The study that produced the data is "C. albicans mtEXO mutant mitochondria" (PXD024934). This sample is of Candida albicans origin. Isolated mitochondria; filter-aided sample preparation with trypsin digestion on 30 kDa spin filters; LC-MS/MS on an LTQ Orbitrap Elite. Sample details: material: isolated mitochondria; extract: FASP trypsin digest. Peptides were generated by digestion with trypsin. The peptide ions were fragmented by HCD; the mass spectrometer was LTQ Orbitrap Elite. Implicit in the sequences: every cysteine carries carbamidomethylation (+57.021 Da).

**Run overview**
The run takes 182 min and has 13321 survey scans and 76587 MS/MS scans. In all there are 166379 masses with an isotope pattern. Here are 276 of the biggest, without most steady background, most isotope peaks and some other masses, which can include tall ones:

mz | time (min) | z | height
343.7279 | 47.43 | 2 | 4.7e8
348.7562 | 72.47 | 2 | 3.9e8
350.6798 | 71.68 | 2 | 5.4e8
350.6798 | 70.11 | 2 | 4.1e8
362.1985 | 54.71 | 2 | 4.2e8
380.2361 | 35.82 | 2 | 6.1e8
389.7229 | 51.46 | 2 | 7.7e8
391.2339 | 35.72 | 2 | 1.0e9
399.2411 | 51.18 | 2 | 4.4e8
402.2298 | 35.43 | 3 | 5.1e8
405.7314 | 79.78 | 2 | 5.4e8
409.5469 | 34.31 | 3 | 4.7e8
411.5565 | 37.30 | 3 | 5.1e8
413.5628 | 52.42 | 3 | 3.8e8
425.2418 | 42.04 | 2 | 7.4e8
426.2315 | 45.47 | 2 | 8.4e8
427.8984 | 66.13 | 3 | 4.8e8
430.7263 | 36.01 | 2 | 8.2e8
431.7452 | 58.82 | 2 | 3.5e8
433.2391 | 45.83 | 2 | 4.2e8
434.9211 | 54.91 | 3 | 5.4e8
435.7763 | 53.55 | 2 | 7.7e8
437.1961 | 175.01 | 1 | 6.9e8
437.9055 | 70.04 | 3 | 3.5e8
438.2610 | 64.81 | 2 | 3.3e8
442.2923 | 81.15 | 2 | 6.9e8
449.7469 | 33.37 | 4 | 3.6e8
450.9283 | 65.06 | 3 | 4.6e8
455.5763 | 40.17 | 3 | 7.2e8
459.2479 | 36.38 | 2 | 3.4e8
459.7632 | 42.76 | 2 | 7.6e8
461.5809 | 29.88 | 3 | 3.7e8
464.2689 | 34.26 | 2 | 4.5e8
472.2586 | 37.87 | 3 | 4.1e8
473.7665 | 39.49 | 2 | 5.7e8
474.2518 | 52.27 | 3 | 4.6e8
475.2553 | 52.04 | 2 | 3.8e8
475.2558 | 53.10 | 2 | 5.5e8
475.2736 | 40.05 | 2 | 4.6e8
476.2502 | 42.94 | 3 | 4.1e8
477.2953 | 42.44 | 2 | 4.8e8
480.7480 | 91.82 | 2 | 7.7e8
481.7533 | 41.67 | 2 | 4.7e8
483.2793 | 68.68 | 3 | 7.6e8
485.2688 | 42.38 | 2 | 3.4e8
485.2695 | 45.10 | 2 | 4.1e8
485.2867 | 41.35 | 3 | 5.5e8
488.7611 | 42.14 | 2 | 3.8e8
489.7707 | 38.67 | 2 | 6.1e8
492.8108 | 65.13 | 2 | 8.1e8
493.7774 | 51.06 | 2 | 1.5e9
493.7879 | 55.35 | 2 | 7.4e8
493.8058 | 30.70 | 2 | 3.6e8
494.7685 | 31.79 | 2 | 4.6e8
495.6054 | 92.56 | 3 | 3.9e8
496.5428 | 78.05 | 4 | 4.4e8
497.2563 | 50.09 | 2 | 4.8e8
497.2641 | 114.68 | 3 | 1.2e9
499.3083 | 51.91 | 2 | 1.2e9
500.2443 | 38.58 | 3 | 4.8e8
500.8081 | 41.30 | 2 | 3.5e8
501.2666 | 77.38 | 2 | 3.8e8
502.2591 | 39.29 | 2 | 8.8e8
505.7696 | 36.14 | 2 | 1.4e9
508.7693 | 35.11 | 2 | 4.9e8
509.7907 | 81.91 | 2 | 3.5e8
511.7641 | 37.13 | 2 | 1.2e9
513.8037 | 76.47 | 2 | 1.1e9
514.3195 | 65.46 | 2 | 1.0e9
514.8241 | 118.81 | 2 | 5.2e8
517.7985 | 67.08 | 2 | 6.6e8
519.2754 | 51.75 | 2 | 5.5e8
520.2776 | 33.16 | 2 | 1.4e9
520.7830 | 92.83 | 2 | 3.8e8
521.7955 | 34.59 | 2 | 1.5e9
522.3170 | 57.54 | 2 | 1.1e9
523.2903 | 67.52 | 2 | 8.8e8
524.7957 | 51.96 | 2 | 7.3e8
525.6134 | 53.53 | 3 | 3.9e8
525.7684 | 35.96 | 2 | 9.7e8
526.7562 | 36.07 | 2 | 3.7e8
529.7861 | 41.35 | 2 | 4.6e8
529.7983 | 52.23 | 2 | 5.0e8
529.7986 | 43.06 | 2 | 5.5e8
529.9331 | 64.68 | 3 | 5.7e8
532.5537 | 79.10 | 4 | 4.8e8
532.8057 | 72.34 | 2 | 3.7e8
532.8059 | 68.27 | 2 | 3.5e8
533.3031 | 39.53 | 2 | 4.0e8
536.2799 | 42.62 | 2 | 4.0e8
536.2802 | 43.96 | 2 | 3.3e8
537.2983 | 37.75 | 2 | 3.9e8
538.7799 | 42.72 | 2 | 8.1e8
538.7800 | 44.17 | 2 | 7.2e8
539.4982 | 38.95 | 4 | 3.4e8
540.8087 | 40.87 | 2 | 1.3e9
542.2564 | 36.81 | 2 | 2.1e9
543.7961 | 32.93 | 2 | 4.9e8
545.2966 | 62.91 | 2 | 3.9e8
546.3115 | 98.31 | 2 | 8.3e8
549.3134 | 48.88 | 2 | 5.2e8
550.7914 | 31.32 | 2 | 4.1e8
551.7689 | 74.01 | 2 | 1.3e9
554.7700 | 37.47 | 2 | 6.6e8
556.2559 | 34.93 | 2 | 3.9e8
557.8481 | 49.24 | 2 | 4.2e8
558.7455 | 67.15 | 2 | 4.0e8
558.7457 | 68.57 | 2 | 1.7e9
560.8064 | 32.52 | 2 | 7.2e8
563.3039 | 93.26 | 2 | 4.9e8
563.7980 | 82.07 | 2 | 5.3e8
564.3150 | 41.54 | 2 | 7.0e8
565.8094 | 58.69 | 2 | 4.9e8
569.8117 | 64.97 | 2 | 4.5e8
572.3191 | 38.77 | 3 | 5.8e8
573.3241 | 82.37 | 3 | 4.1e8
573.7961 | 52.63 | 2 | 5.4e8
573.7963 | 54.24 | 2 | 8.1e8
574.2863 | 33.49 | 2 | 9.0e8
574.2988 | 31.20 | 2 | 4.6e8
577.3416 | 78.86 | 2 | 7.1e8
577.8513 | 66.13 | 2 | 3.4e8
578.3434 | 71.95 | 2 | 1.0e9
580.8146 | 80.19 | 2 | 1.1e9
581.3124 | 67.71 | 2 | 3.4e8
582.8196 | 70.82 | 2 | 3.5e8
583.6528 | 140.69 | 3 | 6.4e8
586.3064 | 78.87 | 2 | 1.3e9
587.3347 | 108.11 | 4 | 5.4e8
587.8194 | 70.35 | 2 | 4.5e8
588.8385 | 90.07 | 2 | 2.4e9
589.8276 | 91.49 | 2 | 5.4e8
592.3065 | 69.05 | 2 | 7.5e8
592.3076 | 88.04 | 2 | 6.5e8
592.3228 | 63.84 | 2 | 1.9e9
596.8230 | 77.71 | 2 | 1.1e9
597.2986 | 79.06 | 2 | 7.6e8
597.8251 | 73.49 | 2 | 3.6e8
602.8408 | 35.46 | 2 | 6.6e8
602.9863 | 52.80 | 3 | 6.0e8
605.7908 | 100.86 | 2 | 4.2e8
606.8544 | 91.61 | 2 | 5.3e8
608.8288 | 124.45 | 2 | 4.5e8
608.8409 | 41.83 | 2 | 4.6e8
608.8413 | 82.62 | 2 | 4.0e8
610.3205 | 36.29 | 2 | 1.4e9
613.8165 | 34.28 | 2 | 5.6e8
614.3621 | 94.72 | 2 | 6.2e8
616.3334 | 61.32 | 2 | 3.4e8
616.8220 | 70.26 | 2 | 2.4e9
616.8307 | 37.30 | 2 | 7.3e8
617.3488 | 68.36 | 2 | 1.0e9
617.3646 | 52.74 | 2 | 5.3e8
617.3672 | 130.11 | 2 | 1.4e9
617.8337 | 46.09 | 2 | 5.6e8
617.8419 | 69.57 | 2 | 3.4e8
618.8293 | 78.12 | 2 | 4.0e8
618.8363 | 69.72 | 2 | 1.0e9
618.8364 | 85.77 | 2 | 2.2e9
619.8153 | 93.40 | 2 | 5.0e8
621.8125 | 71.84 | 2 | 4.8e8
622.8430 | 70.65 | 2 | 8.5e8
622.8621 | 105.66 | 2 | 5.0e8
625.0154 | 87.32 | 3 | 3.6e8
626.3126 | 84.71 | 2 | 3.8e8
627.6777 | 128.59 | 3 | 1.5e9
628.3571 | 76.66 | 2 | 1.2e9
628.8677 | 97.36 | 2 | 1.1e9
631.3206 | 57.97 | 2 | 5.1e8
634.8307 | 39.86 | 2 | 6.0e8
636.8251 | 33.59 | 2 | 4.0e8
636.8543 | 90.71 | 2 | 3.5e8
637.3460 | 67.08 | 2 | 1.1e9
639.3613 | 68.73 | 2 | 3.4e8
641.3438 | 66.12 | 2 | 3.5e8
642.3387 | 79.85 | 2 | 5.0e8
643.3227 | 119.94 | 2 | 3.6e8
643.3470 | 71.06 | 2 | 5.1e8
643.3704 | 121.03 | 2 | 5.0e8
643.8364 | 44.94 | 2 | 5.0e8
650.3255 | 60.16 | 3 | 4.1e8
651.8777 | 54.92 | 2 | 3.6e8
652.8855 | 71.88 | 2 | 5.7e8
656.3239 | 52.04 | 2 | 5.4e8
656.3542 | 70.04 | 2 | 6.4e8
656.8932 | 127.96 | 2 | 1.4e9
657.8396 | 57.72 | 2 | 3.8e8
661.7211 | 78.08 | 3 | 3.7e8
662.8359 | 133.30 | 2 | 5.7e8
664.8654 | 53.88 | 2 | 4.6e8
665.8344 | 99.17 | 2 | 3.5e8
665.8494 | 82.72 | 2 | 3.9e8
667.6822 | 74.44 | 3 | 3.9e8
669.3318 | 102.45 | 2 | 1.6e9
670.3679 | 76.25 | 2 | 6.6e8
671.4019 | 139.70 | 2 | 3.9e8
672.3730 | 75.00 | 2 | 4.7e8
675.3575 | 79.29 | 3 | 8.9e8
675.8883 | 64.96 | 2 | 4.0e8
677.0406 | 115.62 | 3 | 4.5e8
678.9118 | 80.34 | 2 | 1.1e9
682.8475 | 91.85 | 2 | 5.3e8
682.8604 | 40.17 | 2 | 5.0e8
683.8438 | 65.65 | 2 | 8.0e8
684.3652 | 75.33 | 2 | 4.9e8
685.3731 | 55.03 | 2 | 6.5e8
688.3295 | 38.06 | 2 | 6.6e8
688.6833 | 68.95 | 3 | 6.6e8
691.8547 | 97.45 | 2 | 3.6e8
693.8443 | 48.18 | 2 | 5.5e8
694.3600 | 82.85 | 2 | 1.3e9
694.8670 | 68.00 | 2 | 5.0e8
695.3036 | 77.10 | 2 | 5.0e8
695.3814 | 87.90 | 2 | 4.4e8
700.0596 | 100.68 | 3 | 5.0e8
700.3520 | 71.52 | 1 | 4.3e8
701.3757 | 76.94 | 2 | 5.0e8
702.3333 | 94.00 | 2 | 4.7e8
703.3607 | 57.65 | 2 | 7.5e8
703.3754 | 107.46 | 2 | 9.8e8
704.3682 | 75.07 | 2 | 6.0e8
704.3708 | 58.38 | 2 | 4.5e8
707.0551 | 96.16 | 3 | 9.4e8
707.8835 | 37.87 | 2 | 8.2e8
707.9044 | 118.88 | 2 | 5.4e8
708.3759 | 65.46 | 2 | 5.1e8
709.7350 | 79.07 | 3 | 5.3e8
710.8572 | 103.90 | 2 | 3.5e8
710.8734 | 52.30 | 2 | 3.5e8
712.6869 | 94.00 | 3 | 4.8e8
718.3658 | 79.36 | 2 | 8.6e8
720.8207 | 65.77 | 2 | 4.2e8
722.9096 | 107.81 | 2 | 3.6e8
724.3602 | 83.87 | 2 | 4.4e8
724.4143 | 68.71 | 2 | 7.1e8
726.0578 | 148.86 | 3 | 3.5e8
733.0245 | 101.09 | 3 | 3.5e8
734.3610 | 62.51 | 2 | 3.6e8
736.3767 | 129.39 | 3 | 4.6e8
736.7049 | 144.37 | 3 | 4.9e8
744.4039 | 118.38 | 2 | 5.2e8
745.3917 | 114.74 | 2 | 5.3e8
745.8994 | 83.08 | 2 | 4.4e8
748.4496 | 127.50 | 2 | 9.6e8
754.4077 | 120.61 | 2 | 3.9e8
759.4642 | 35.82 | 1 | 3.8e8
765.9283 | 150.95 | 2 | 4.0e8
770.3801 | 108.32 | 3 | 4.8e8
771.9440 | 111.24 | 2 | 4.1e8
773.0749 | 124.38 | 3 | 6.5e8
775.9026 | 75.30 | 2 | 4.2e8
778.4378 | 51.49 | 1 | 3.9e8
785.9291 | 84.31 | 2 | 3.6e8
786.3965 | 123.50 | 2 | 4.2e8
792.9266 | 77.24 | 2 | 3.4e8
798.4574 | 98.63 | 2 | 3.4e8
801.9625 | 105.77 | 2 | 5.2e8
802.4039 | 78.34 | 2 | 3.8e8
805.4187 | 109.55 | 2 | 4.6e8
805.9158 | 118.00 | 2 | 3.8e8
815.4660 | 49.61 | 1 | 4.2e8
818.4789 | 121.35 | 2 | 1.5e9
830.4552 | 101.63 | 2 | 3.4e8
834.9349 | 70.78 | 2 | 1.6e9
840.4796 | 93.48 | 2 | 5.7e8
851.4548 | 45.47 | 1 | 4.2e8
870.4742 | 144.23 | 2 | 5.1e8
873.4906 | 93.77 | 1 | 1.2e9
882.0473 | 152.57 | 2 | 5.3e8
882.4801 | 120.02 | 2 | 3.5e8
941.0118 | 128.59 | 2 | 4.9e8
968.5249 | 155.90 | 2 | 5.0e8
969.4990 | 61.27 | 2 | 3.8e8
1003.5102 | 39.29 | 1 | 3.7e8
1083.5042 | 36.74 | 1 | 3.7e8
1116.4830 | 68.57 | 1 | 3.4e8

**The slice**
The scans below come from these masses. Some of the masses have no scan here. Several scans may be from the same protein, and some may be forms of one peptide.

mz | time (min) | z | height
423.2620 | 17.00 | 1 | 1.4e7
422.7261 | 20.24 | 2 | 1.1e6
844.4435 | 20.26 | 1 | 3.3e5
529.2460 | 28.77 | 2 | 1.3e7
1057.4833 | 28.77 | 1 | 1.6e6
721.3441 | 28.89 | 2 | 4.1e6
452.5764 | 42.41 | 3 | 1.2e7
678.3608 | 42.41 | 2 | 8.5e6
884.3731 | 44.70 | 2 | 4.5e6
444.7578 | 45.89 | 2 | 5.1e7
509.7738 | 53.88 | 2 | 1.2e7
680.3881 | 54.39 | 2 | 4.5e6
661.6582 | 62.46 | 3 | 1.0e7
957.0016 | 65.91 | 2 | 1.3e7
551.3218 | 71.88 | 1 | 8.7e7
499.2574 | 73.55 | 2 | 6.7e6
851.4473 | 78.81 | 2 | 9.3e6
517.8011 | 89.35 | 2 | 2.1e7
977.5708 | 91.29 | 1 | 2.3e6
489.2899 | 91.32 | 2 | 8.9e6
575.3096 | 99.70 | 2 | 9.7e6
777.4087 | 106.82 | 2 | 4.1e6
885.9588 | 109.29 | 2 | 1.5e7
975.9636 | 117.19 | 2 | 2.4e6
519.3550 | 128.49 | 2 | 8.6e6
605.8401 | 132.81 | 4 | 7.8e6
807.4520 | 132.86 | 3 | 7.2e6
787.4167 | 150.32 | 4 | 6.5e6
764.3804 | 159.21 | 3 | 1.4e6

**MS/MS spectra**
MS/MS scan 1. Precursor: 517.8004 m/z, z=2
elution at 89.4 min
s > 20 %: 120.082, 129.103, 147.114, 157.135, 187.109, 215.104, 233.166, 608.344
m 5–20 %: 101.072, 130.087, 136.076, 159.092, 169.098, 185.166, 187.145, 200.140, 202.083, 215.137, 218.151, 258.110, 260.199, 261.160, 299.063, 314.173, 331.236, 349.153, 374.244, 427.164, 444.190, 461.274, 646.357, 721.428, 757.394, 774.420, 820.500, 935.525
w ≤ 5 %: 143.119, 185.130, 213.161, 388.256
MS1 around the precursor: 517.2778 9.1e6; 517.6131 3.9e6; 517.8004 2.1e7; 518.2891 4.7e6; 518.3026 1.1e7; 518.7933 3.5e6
Assignments:
147.114  y_1 +K
260.199  y_2 +I
374.244  y_3 +N
461.274  y_4 +S
608.344  y_5 +F
721.428  y_6 +L
820.500  y_7 +V
935.525  y_8 +D
215.104  b_2 +VD
314.173  b_3 +V
129.103  y_1-H2O
130.087  y_1-NH3
757.394  b_7-H2O
187.109  a_2
185.166  int VL-CO
202.083  int SN
213.161  int VL
233.166  int LF-CO
261.160  int LF
349.153  int FSN
120.082  F immonium
Top hit: VDVLFSNIK, 99%
Protein: FACT complex subunit SPT16 (CDC68, Q5A1D5)

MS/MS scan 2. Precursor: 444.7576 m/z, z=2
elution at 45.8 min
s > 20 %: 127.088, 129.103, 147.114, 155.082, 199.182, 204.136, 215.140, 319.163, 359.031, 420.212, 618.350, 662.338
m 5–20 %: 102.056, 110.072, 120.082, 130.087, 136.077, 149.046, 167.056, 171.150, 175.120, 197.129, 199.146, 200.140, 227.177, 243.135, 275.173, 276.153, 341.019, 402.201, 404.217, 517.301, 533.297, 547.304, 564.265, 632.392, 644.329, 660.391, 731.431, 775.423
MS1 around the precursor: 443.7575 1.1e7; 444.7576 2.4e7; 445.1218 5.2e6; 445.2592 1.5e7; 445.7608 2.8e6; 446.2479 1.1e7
Assignments:
147.114  y_1 +K
420.212  y_4 +ADS
533.297  y_5 +I
662.338  y_6 +E
775.423  y_7 +I
227.177  b_2 +LI
129.103  y_1-H2O
130.087  y_1-NH3
402.201  y_4-H2O
644.329  y_6-H2O
199.182  a_2
102.056  E immonium
Top hit: LIEIADSK, 60% or LIEKEEK, 35%
Protein: Importin N-terminal domain-containing protein (CAALFM_C205270WA, A0A1D8PHD1), if the peptide is right

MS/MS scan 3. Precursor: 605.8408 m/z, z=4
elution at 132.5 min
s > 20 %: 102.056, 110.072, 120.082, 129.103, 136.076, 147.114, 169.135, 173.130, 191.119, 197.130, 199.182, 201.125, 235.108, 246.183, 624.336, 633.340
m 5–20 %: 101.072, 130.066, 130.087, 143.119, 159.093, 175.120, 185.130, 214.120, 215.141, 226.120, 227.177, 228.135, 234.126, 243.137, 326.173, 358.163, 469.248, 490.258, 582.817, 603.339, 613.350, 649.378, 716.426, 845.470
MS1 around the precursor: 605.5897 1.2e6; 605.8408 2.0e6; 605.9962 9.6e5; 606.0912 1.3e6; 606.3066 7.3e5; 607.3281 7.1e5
Assignments:
147.114  y_1 +K
246.183  y_2 +V
490.258  y_4 +ED
603.339  y_5 +L
716.426  y_6 +L
845.470  y_7 +E
469.248  b_8^2+
582.817  b_10^2+ +IN
633.340  b_11^2+ +T
129.103  y_1-H2O
130.087  y_1-NH3
624.336  b_11-H2O^2+
235.108  a_2
169.135  int PV-CO
197.130  int PV
199.182  int LL-CO
215.141  int TI
227.177  int LL
228.135  int IN
243.137  int EL
326.173  int PVE
358.163  int LED
102.056  E immonium
110.072  H immonium
120.082  F immonium
Top hit: DFNKPVVHINTIPVELLEDVK via the M+1 peak, 90%
Protein: FACT complex subunit SPT16 (CDC68, Q5A1D5)

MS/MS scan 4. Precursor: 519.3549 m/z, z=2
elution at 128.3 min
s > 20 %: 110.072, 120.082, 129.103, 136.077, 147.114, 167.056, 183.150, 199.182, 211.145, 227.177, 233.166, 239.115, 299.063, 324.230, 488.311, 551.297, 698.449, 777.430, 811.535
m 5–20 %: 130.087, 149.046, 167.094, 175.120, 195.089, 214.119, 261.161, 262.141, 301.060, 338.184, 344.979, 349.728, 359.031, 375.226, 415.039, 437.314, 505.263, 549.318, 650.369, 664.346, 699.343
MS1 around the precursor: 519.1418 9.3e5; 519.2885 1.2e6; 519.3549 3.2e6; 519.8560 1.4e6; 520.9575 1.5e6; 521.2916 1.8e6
Assignments:
147.114  y_1 +K
262.141  y_2 +D
375.226  y_3 +L
488.311  y_4 +L
698.449  y_6 +PI
349.728  y_6^2+
811.535  y_7 +L
227.177  b_2 +II
437.314  b_4 +LP
129.103  y_1-H2O
130.087  y_1-NH3
199.182  a_2
324.230  int ILP
Top hit: IILPILLDK, 99%
Protein: Importin N-terminal domain-containing protein (CAALFM_C205270WA, A0A1D8PHD1)

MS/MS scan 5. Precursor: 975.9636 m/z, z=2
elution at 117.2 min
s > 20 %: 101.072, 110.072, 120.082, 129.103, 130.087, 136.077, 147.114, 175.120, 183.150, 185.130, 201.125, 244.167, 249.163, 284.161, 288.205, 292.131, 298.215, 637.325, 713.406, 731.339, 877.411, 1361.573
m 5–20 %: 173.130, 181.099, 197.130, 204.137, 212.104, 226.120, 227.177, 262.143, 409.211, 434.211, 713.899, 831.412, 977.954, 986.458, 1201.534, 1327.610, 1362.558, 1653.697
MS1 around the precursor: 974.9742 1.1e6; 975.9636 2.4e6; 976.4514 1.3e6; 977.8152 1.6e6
Assignments: -
Top hit: not identified

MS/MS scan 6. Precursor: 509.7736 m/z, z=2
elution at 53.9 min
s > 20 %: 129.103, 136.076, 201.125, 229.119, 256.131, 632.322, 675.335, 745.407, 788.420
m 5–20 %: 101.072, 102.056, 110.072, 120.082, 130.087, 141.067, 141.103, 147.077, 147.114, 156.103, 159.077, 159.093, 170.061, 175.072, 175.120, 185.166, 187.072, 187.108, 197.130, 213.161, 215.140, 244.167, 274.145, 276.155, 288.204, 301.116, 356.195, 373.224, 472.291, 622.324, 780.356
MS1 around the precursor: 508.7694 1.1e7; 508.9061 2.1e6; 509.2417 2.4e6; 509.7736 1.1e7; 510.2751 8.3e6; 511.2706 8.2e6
Assignments:
175.120  y_1 +R
373.224  y_3 +PT
472.291  y_4 +V
632.322  y_5 +C
745.407  y_6 +L
175.072  b_2 +SS
274.145  b_3 +V
356.195  y_3-NH3
256.131  b_3-H2O
147.077  a_2
Top hit: SSVLCVPTR, 99%
Protein: FACT complex subunit SPT16 (CDC68, Q5A1D5)

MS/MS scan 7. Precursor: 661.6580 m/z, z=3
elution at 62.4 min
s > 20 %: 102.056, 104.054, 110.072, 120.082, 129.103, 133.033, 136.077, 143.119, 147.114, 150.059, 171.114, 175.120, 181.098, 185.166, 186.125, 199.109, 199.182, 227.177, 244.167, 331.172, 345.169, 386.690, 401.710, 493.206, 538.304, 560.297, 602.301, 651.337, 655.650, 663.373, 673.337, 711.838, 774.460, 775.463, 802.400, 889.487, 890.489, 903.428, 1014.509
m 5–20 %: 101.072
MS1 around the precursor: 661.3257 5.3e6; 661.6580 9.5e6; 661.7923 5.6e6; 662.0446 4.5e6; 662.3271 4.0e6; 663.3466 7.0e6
Assignments:
175.120  y_1 +R
560.297  y_5
1014.509  y_9
711.838  b_13^2+
655.650  precursor-NH3^3+
102.056  E immonium
Top hit: RGGEDREPAPELDWGAAR via the M+1 peak, 60%
Protein: Tif3p (TIF3, A0A1D8PPQ1), if the peptide is right

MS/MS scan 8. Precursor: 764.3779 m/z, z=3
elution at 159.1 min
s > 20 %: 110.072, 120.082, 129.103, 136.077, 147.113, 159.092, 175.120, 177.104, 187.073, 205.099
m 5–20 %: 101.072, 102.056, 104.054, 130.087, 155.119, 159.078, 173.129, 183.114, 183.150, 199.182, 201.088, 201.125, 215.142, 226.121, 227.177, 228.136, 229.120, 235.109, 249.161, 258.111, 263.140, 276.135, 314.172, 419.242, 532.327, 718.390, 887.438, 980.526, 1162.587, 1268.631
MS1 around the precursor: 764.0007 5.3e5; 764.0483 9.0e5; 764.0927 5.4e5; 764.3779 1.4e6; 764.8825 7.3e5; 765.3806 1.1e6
Assignments:
175.120  y_1 +R
419.242  y_3 +PF
532.327  y_4 +I
1162.587  y_10
205.099  b_2 +GF
276.135  b_3 +A
177.104  a_2
314.172  int AEL
102.056  E immonium
104.054  M immonium
110.072  H immonium
120.082  F immonium
Top hit: GFAELIADSSHGMVDLDIPFR via the M+1 peak, 65%
Protein: FACT complex subunit SPT16 (CDC68, Q5A1D5), if the peptide is right

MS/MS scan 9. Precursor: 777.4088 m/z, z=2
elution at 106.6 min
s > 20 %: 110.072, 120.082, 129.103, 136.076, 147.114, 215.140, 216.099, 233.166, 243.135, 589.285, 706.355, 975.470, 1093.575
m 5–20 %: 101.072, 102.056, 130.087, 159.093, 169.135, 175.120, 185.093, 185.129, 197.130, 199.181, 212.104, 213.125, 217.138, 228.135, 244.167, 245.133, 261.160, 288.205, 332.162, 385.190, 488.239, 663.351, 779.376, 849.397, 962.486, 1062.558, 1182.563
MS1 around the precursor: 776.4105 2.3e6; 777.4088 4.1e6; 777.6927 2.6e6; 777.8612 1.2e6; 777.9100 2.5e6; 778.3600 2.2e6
Assignments:
175.120  y_1 +R
663.351  y_5
1093.575  y_9
243.135  b_2 +EI
102.056  a_1
215.140  a_2
332.162  int APY
120.082  F immonium
136.076  Y immonium
Top hit: EIFAPYAVPVYER, 90%
Protein: Importin N-terminal domain-containing protein (CAALFM_C205270WA, A0A1D8PHD1)

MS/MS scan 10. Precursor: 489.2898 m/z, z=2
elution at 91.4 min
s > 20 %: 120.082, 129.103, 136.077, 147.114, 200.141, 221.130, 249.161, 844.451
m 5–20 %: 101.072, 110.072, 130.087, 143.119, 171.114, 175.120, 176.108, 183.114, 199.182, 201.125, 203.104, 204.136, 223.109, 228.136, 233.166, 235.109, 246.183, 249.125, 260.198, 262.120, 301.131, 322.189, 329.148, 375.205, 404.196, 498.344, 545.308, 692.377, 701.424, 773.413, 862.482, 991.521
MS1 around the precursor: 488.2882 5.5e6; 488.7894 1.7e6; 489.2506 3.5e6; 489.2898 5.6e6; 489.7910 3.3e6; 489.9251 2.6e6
Assignments:
147.114  y_1 +K
260.198  y_2 +L
701.424  y_6
129.103  y_1-H2O
130.087  y_1-NH3
249.161  a_2
329.148  int VDN
136.077  Y immonium
Top hit: YIVDNLLK, 90%
Protein: FACT complex subunit SPT16 (CDC68, Q5A1D5)
Probable second peptide in the scan: TFNLFANVRPCK, 3+, precursor 489.59. Ions: b_2 249.125, y_3 404.196, y_6 773.413, y_7 844.451, y_8 991.521

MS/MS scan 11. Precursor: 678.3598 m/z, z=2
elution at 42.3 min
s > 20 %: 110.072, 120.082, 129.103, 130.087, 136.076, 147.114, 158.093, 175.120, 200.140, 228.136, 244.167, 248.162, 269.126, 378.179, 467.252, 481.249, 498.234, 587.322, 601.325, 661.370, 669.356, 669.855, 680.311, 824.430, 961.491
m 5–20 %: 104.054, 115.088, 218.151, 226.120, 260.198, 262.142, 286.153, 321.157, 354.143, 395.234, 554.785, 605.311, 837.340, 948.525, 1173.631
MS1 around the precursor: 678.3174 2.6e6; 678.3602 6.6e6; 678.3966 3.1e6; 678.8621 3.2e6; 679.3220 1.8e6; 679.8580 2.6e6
Assignments:
147.114  y_1 +K
248.162  y_2 +T
395.234  y_3 +F
286.153  b_2 +ER
498.234  b_4 +PD
824.430  b_7 +LVN
961.491  b_8 +H
481.249  b_8^2+
554.785  b_9^2+ +F
605.311  b_10^2+ +T
129.103  y_1-H2O
130.087  y_1-NH3
269.126  b_2-NH3
669.356  precursor-H2O^2+
110.072  H immonium
120.082  F immonium
669.855  precursor-H2O^2+ isotope
Top hit: ERPDLVNHFTK, 99%
Protein: FACT complex subunit SPT16 (CDC68, Q5A1D5)

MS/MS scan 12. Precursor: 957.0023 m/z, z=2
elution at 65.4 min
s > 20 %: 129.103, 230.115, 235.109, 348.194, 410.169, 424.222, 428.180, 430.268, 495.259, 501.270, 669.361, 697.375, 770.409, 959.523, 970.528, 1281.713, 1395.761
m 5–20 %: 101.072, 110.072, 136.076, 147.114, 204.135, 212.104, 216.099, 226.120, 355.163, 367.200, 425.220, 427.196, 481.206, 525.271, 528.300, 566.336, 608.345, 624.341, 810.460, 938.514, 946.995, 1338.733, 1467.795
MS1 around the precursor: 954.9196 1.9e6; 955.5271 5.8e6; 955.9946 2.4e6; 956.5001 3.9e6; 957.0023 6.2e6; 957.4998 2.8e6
Assignments:
147.114  y_1 +K
501.270  y_4 +PQE
669.361  y_6 +PA
770.409  y_7 +T
970.528  y_9 +SL
1281.713  y_12 +PTI
1338.733  y_13 +G
1395.761  y_14 +G
230.115  b_2 +QT
129.103  y_1-H2O
212.104  b_2-H2O
427.196  b_4-H2O
428.180  b_4-NH3
101.072  a_1
946.995  precursor-H2O^2+
216.099  int TN
226.120  int PQ
355.163  int PQE
367.200  int TPAP
Top hit: QTNTAGGPTISLTPAPQEK via the M+2 peak, 99%
Protein: Rab family GTPase (YPT31, A0A1D8PTI2)

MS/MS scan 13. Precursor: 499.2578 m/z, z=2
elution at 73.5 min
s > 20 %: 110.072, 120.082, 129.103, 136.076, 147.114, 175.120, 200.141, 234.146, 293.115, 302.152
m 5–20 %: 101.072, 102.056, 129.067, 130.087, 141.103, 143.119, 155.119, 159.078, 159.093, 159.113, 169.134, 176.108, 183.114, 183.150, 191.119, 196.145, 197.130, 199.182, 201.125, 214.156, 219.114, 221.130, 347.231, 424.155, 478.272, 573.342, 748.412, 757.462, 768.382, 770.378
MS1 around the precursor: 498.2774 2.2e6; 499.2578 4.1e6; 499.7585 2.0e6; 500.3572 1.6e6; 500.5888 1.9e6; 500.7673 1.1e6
Assignments:
147.114  y_1 +K
234.146  y_2 +S
347.231  y_3 +I
478.272  y_4 +M
770.378  y_6 +YE
129.103  y_1-H2O
130.087  y_1-NH3
200.141  a_2
424.155  int YEM
102.056  E immonium
136.076  Y immonium
Top hit: NIYEMISK, 99%
Protein: Rab family GTPase (YPT31, A0A1D8PTI2)

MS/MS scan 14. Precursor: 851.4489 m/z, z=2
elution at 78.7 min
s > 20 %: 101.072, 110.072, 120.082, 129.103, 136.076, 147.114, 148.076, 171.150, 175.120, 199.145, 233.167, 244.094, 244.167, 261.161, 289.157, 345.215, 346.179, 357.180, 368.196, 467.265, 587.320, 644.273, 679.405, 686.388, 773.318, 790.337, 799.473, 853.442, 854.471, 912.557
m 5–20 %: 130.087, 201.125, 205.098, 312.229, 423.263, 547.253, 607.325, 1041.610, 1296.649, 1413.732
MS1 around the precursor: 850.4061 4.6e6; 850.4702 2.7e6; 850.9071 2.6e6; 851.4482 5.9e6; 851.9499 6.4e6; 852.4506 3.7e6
Assignments:
175.120  y_1 +R
289.157  y_2 +N
346.179  y_3 +G
1413.732  b_14
368.196  b_4-H2O
101.072  Q immonium
Top hit: GQSLPSRNVSRSSGNR, 35%
Protein: Tif3p (TIF3, A0A1D8PPQ1), if the peptide is right

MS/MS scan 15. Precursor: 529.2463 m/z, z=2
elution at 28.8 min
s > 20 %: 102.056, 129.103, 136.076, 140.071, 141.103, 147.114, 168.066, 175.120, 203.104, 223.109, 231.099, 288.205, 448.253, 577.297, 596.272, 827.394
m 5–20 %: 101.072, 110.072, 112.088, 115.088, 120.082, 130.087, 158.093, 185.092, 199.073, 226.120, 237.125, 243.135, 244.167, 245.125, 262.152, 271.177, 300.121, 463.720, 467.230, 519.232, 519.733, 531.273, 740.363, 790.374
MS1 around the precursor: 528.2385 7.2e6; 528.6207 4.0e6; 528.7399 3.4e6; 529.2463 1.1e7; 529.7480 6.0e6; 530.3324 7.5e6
Assignments:
175.120  y_1 +R
262.152  y_2 +S
448.253  y_4 +SV
577.297  y_5 +E
740.363  y_6 +Y
827.394  y_7 +S
231.099  b_2 +TE
158.093  y_1-NH3
245.125  y_2-NH3
300.121  b_3-H2O
203.104  a_2
102.056  E immonium
112.088  R-NH3 immonium
136.076  Y immonium
Top hit: TESYESVSR, 99%
Protein: Rab family GTPase (YPT31, A0A1D8PTI2)

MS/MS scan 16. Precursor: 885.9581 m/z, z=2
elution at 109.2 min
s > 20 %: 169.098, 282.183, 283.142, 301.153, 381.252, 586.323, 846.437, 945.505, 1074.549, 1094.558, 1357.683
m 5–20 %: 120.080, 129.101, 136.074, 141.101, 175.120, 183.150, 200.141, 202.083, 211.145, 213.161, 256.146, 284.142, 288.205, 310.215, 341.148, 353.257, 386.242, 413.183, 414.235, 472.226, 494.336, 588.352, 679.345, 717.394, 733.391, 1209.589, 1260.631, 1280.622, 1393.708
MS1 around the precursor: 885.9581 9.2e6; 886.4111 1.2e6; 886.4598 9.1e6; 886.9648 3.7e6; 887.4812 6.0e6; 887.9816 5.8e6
Assignments:
175.120  y_1 +R
288.205  y_2 +I
588.352  y_5 +SNV
717.394  y_6 +E
846.437  y_7 +E
945.505  y_8 +V
1074.549  y_9 +E
1260.631  y_10 +W
1357.683  y_11 +P
679.345  y_11^2+
301.153  b_3 +VSN
414.235  b_4 +L
169.098  b_2-H2O
283.142  b_3-H2O
386.242  a_4
183.150  int LP-CO
202.083  int SN
211.145  int LP
213.161  int VI
256.146  int PW-CO
284.142  int PW
413.183  int PWE
Top hit: VSNLPWEVEESNVIR, 99%
Protein: Tif3p (TIF3, A0A1D8PPQ1)

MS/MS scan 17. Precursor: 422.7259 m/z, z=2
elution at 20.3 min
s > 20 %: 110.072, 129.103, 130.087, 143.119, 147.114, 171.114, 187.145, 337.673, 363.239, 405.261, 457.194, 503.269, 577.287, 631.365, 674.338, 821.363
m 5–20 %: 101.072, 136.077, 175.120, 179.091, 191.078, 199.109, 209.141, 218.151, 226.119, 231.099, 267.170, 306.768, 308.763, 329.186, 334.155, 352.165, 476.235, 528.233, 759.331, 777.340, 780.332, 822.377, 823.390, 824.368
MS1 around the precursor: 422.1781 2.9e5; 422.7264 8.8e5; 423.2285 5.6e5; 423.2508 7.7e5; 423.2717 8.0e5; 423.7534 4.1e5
Assignments:
147.114  y_1 +K
218.151  y_2 +A
476.235  y_4 +EE
577.287  y_5 +T
674.338  y_6 +P
337.673  y_6^2+
171.114  b_2 +AV
129.103  y_1-H2O
130.087  y_1-NH3
329.186  y_3-H2O
143.119  a_2
457.194  int PTEE
528.233  int PTEEA
Top hit: AVPTEEAK, 99%
Protein: Rab family GTPase (YPT31, A0A1D8PTI2)

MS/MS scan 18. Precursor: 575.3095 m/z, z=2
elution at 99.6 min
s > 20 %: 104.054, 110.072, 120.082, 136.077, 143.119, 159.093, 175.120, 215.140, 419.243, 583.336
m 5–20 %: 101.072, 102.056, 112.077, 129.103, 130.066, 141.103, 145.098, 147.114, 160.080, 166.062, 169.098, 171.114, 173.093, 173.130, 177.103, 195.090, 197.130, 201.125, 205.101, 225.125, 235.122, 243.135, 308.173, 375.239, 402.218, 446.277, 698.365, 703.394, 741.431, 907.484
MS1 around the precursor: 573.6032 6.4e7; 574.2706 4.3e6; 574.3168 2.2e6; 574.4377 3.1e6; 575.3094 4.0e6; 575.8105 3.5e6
Assignments:
175.120  y_1 +R
419.243  y_3 +PF
703.394  y_6 +QGV
907.484  y_8 +GF
243.135  b_2 +EL
402.218  y_3-NH3
225.125  b_2-H2O
102.056  a_1
215.140  a_2
101.072  Q immonium
120.082  F immonium
Top hit: ELGFQGVPFR, 90%
Protein: FACT complex subunit SPT16 (CDC68, Q5A1D5)

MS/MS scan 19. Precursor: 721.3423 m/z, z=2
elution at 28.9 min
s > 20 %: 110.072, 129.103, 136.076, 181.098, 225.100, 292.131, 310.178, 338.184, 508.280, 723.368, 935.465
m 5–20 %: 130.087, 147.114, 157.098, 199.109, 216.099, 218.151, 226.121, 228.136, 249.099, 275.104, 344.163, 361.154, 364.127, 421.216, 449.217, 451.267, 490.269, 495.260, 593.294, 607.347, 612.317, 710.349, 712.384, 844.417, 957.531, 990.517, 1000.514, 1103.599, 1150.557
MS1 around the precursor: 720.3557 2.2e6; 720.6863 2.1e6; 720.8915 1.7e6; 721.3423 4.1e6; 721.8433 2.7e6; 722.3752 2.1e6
Assignments:
147.114  y_1 +K
495.260  y_4 +SNF
710.349  y_6 +SQ
935.465  y_8 +PQ
1150.557  y_10 +SQ
292.131  b_2 +YQ
129.103  y_1-H2O
130.087  y_1-NH3
275.104  b_2-NH3
361.154  b_3-H2O
136.076  Y immonium
Top hit: YQSQPQSQSNFK, 90%
Protein: FACT complex subunit SPT16 (CDC68, Q5A1D5)

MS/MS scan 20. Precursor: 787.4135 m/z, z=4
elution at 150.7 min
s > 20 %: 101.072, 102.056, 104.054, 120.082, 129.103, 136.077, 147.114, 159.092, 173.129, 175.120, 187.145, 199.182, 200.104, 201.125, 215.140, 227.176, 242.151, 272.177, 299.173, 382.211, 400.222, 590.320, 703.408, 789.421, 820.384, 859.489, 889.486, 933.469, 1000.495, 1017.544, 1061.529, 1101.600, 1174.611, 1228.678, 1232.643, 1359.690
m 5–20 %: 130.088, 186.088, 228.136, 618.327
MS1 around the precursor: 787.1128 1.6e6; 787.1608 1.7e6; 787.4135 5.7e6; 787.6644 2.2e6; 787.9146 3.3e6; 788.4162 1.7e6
Assignments: -
Top hit: none found

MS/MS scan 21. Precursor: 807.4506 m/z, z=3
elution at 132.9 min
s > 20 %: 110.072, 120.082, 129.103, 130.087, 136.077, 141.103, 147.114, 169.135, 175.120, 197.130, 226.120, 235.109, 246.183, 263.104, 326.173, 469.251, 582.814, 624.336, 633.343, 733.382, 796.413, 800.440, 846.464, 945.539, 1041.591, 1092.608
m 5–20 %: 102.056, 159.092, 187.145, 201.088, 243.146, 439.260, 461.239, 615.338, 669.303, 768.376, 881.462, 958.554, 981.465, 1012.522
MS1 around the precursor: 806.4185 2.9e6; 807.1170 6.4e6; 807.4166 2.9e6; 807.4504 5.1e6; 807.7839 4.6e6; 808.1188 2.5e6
Assignments:
147.114  y_1 +K
246.183  y_2 +V
1041.591  y_9
263.104  b_2 +DF
800.440  b_7
469.251  b_8^2+ +H
582.814  b_10^2+ +IN
633.343  b_11^2+ +T
129.103  y_1-H2O
130.087  y_1-NH3
624.336  b_11-H2O^2+
235.109  a_2
169.135  int PV-CO
197.130  int PV
243.146  int NK
326.173  int PVE
439.260  int IPVE
102.056  E immonium
110.072  H immonium
120.082  F immonium
Top hit: DFNKPVVHINTIPVELLEDVK via the M+1 peak, 90%
Protein: FACT complex subunit SPT16 (CDC68, Q5A1D5)

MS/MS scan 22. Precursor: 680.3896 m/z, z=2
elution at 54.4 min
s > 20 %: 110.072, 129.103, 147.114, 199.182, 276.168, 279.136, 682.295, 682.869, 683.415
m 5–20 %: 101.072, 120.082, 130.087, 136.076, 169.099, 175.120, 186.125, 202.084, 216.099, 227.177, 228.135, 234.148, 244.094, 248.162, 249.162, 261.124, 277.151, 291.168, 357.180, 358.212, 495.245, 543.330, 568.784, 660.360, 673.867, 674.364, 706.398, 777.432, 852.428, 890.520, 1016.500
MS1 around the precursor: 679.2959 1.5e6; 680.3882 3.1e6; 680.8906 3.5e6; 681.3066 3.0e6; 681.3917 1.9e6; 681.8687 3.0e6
Assignments: -
Top hit: not identified

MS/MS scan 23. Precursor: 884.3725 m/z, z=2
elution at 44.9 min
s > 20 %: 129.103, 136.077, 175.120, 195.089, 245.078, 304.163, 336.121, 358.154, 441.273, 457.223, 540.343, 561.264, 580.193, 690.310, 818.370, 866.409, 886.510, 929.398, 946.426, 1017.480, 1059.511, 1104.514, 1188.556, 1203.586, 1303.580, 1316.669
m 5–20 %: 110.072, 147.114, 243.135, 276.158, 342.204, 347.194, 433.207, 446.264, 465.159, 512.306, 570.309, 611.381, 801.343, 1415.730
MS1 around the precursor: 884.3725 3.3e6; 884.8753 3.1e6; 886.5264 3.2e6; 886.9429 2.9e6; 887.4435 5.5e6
Assignments:
175.120  y_1 +R
304.163  y_2 +E
433.207  y_3 +E
561.264  y_4 +Q
690.310  y_5 +E
818.370  y_6 +Q
946.426  y_7 +Q
1059.511  y_8 +L
1188.556  y_9 +E
1303.580  y_10 +D
336.121  b_3 +YGD
465.159  b_4 +E
580.193  b_5 +D
801.343  y_6-NH3
929.398  y_7-NH3
243.135  int EL
245.078  int DE
136.077  Y immonium
Top hit: YGDEDELQQEQEER, 99%
Protein: FACT complex subunit SPT16 (CDC68, Q5A1D5)

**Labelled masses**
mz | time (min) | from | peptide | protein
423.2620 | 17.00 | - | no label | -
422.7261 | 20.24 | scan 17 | AVPTEEAK | YPT31
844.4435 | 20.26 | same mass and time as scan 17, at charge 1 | AVPTEEAK | YPT31
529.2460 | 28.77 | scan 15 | TESYESVSR | YPT31
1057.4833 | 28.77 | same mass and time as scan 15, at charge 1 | TESYESVSR | YPT31
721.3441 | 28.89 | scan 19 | YQSQPQSQSNFK | CDC68
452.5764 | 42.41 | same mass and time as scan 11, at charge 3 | ERPDLVNHFTK | CDC68
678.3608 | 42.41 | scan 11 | ERPDLVNHFTK | CDC68
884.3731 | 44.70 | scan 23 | YGDEDELQQEQEER | CDC68
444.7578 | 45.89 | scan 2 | LIEIADSK (uncertain) | Importin N-terminal domain-containing protein (A0A1D8PHD1), if the peptide is right
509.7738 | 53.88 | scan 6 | SSVLCVPTR | CDC68
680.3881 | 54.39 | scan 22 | no label | -
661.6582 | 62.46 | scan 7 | RGGEDREPAPELDWGAAR via the M+1 peak (uncertain) | TIF3, if the peptide is right
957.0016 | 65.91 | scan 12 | QTNTAGGPTISLTPAPQEK via the M+2 peak | YPT31
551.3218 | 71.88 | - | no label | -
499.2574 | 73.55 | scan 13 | NIYEMISK | YPT31
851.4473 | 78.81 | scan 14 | GQSLPSRNVSRSSGNR (only a guess) | TIF3, if the peptide is right
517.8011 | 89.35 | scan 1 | VDVLFSNIK | CDC68
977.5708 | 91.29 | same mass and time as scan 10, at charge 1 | YIVDNLLK | CDC68
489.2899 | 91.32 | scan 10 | YIVDNLLK | CDC68
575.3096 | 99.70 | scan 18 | ELGFQGVPFR | CDC68
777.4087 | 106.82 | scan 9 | EIFAPYAVPVYER | Importin N-terminal domain-containing protein (A0A1D8PHD1)
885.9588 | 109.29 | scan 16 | VSNLPWEVEESNVIR | TIF3
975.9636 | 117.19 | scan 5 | no label | -
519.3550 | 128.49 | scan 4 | IILPILLDK | Importin N-terminal domain-containing protein (A0A1D8PHD1)
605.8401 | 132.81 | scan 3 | DFNKPVVHINTIPVELLEDVK via the M+1 peak | CDC68
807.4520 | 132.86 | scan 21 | DFNKPVVHINTIPVELLEDVK via the M+1 peak | CDC68
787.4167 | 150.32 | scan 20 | no label | -
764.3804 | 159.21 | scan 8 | GFAELIADSSHGMVDLDIPFR via the M+1 peak (uncertain) | CDC68, if the peptide is right

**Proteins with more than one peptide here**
- Scans 1, 3, 6, 10, 11, 18, 19, 21 and 23: 8 peptides of FACT complex subunit SPT16 (CDC68, Q5A1D5). These scans cover residues 325-332, 351-361, 726-737, 742-750, 806-819, 852-870 and 912-932 of its 1060 residues. Scan 8 may belong here too.
- Scans 4 and 9: 2 peptides of Importin N-terminal domain-containing protein (CAALFM_C205270WA, A0A1D8PHD1). These scans cover residues 327-335 and 644-656 of its 948 residues. Scan 2 may belong here too.
- Scans 12, 13, 15 and 17: 4 peptides of Rab family GTPase (YPT31, A0A1D8PTI2). These scans cover residues 100-108, 137-144, 175-182 and 192-210 of its 222 residues.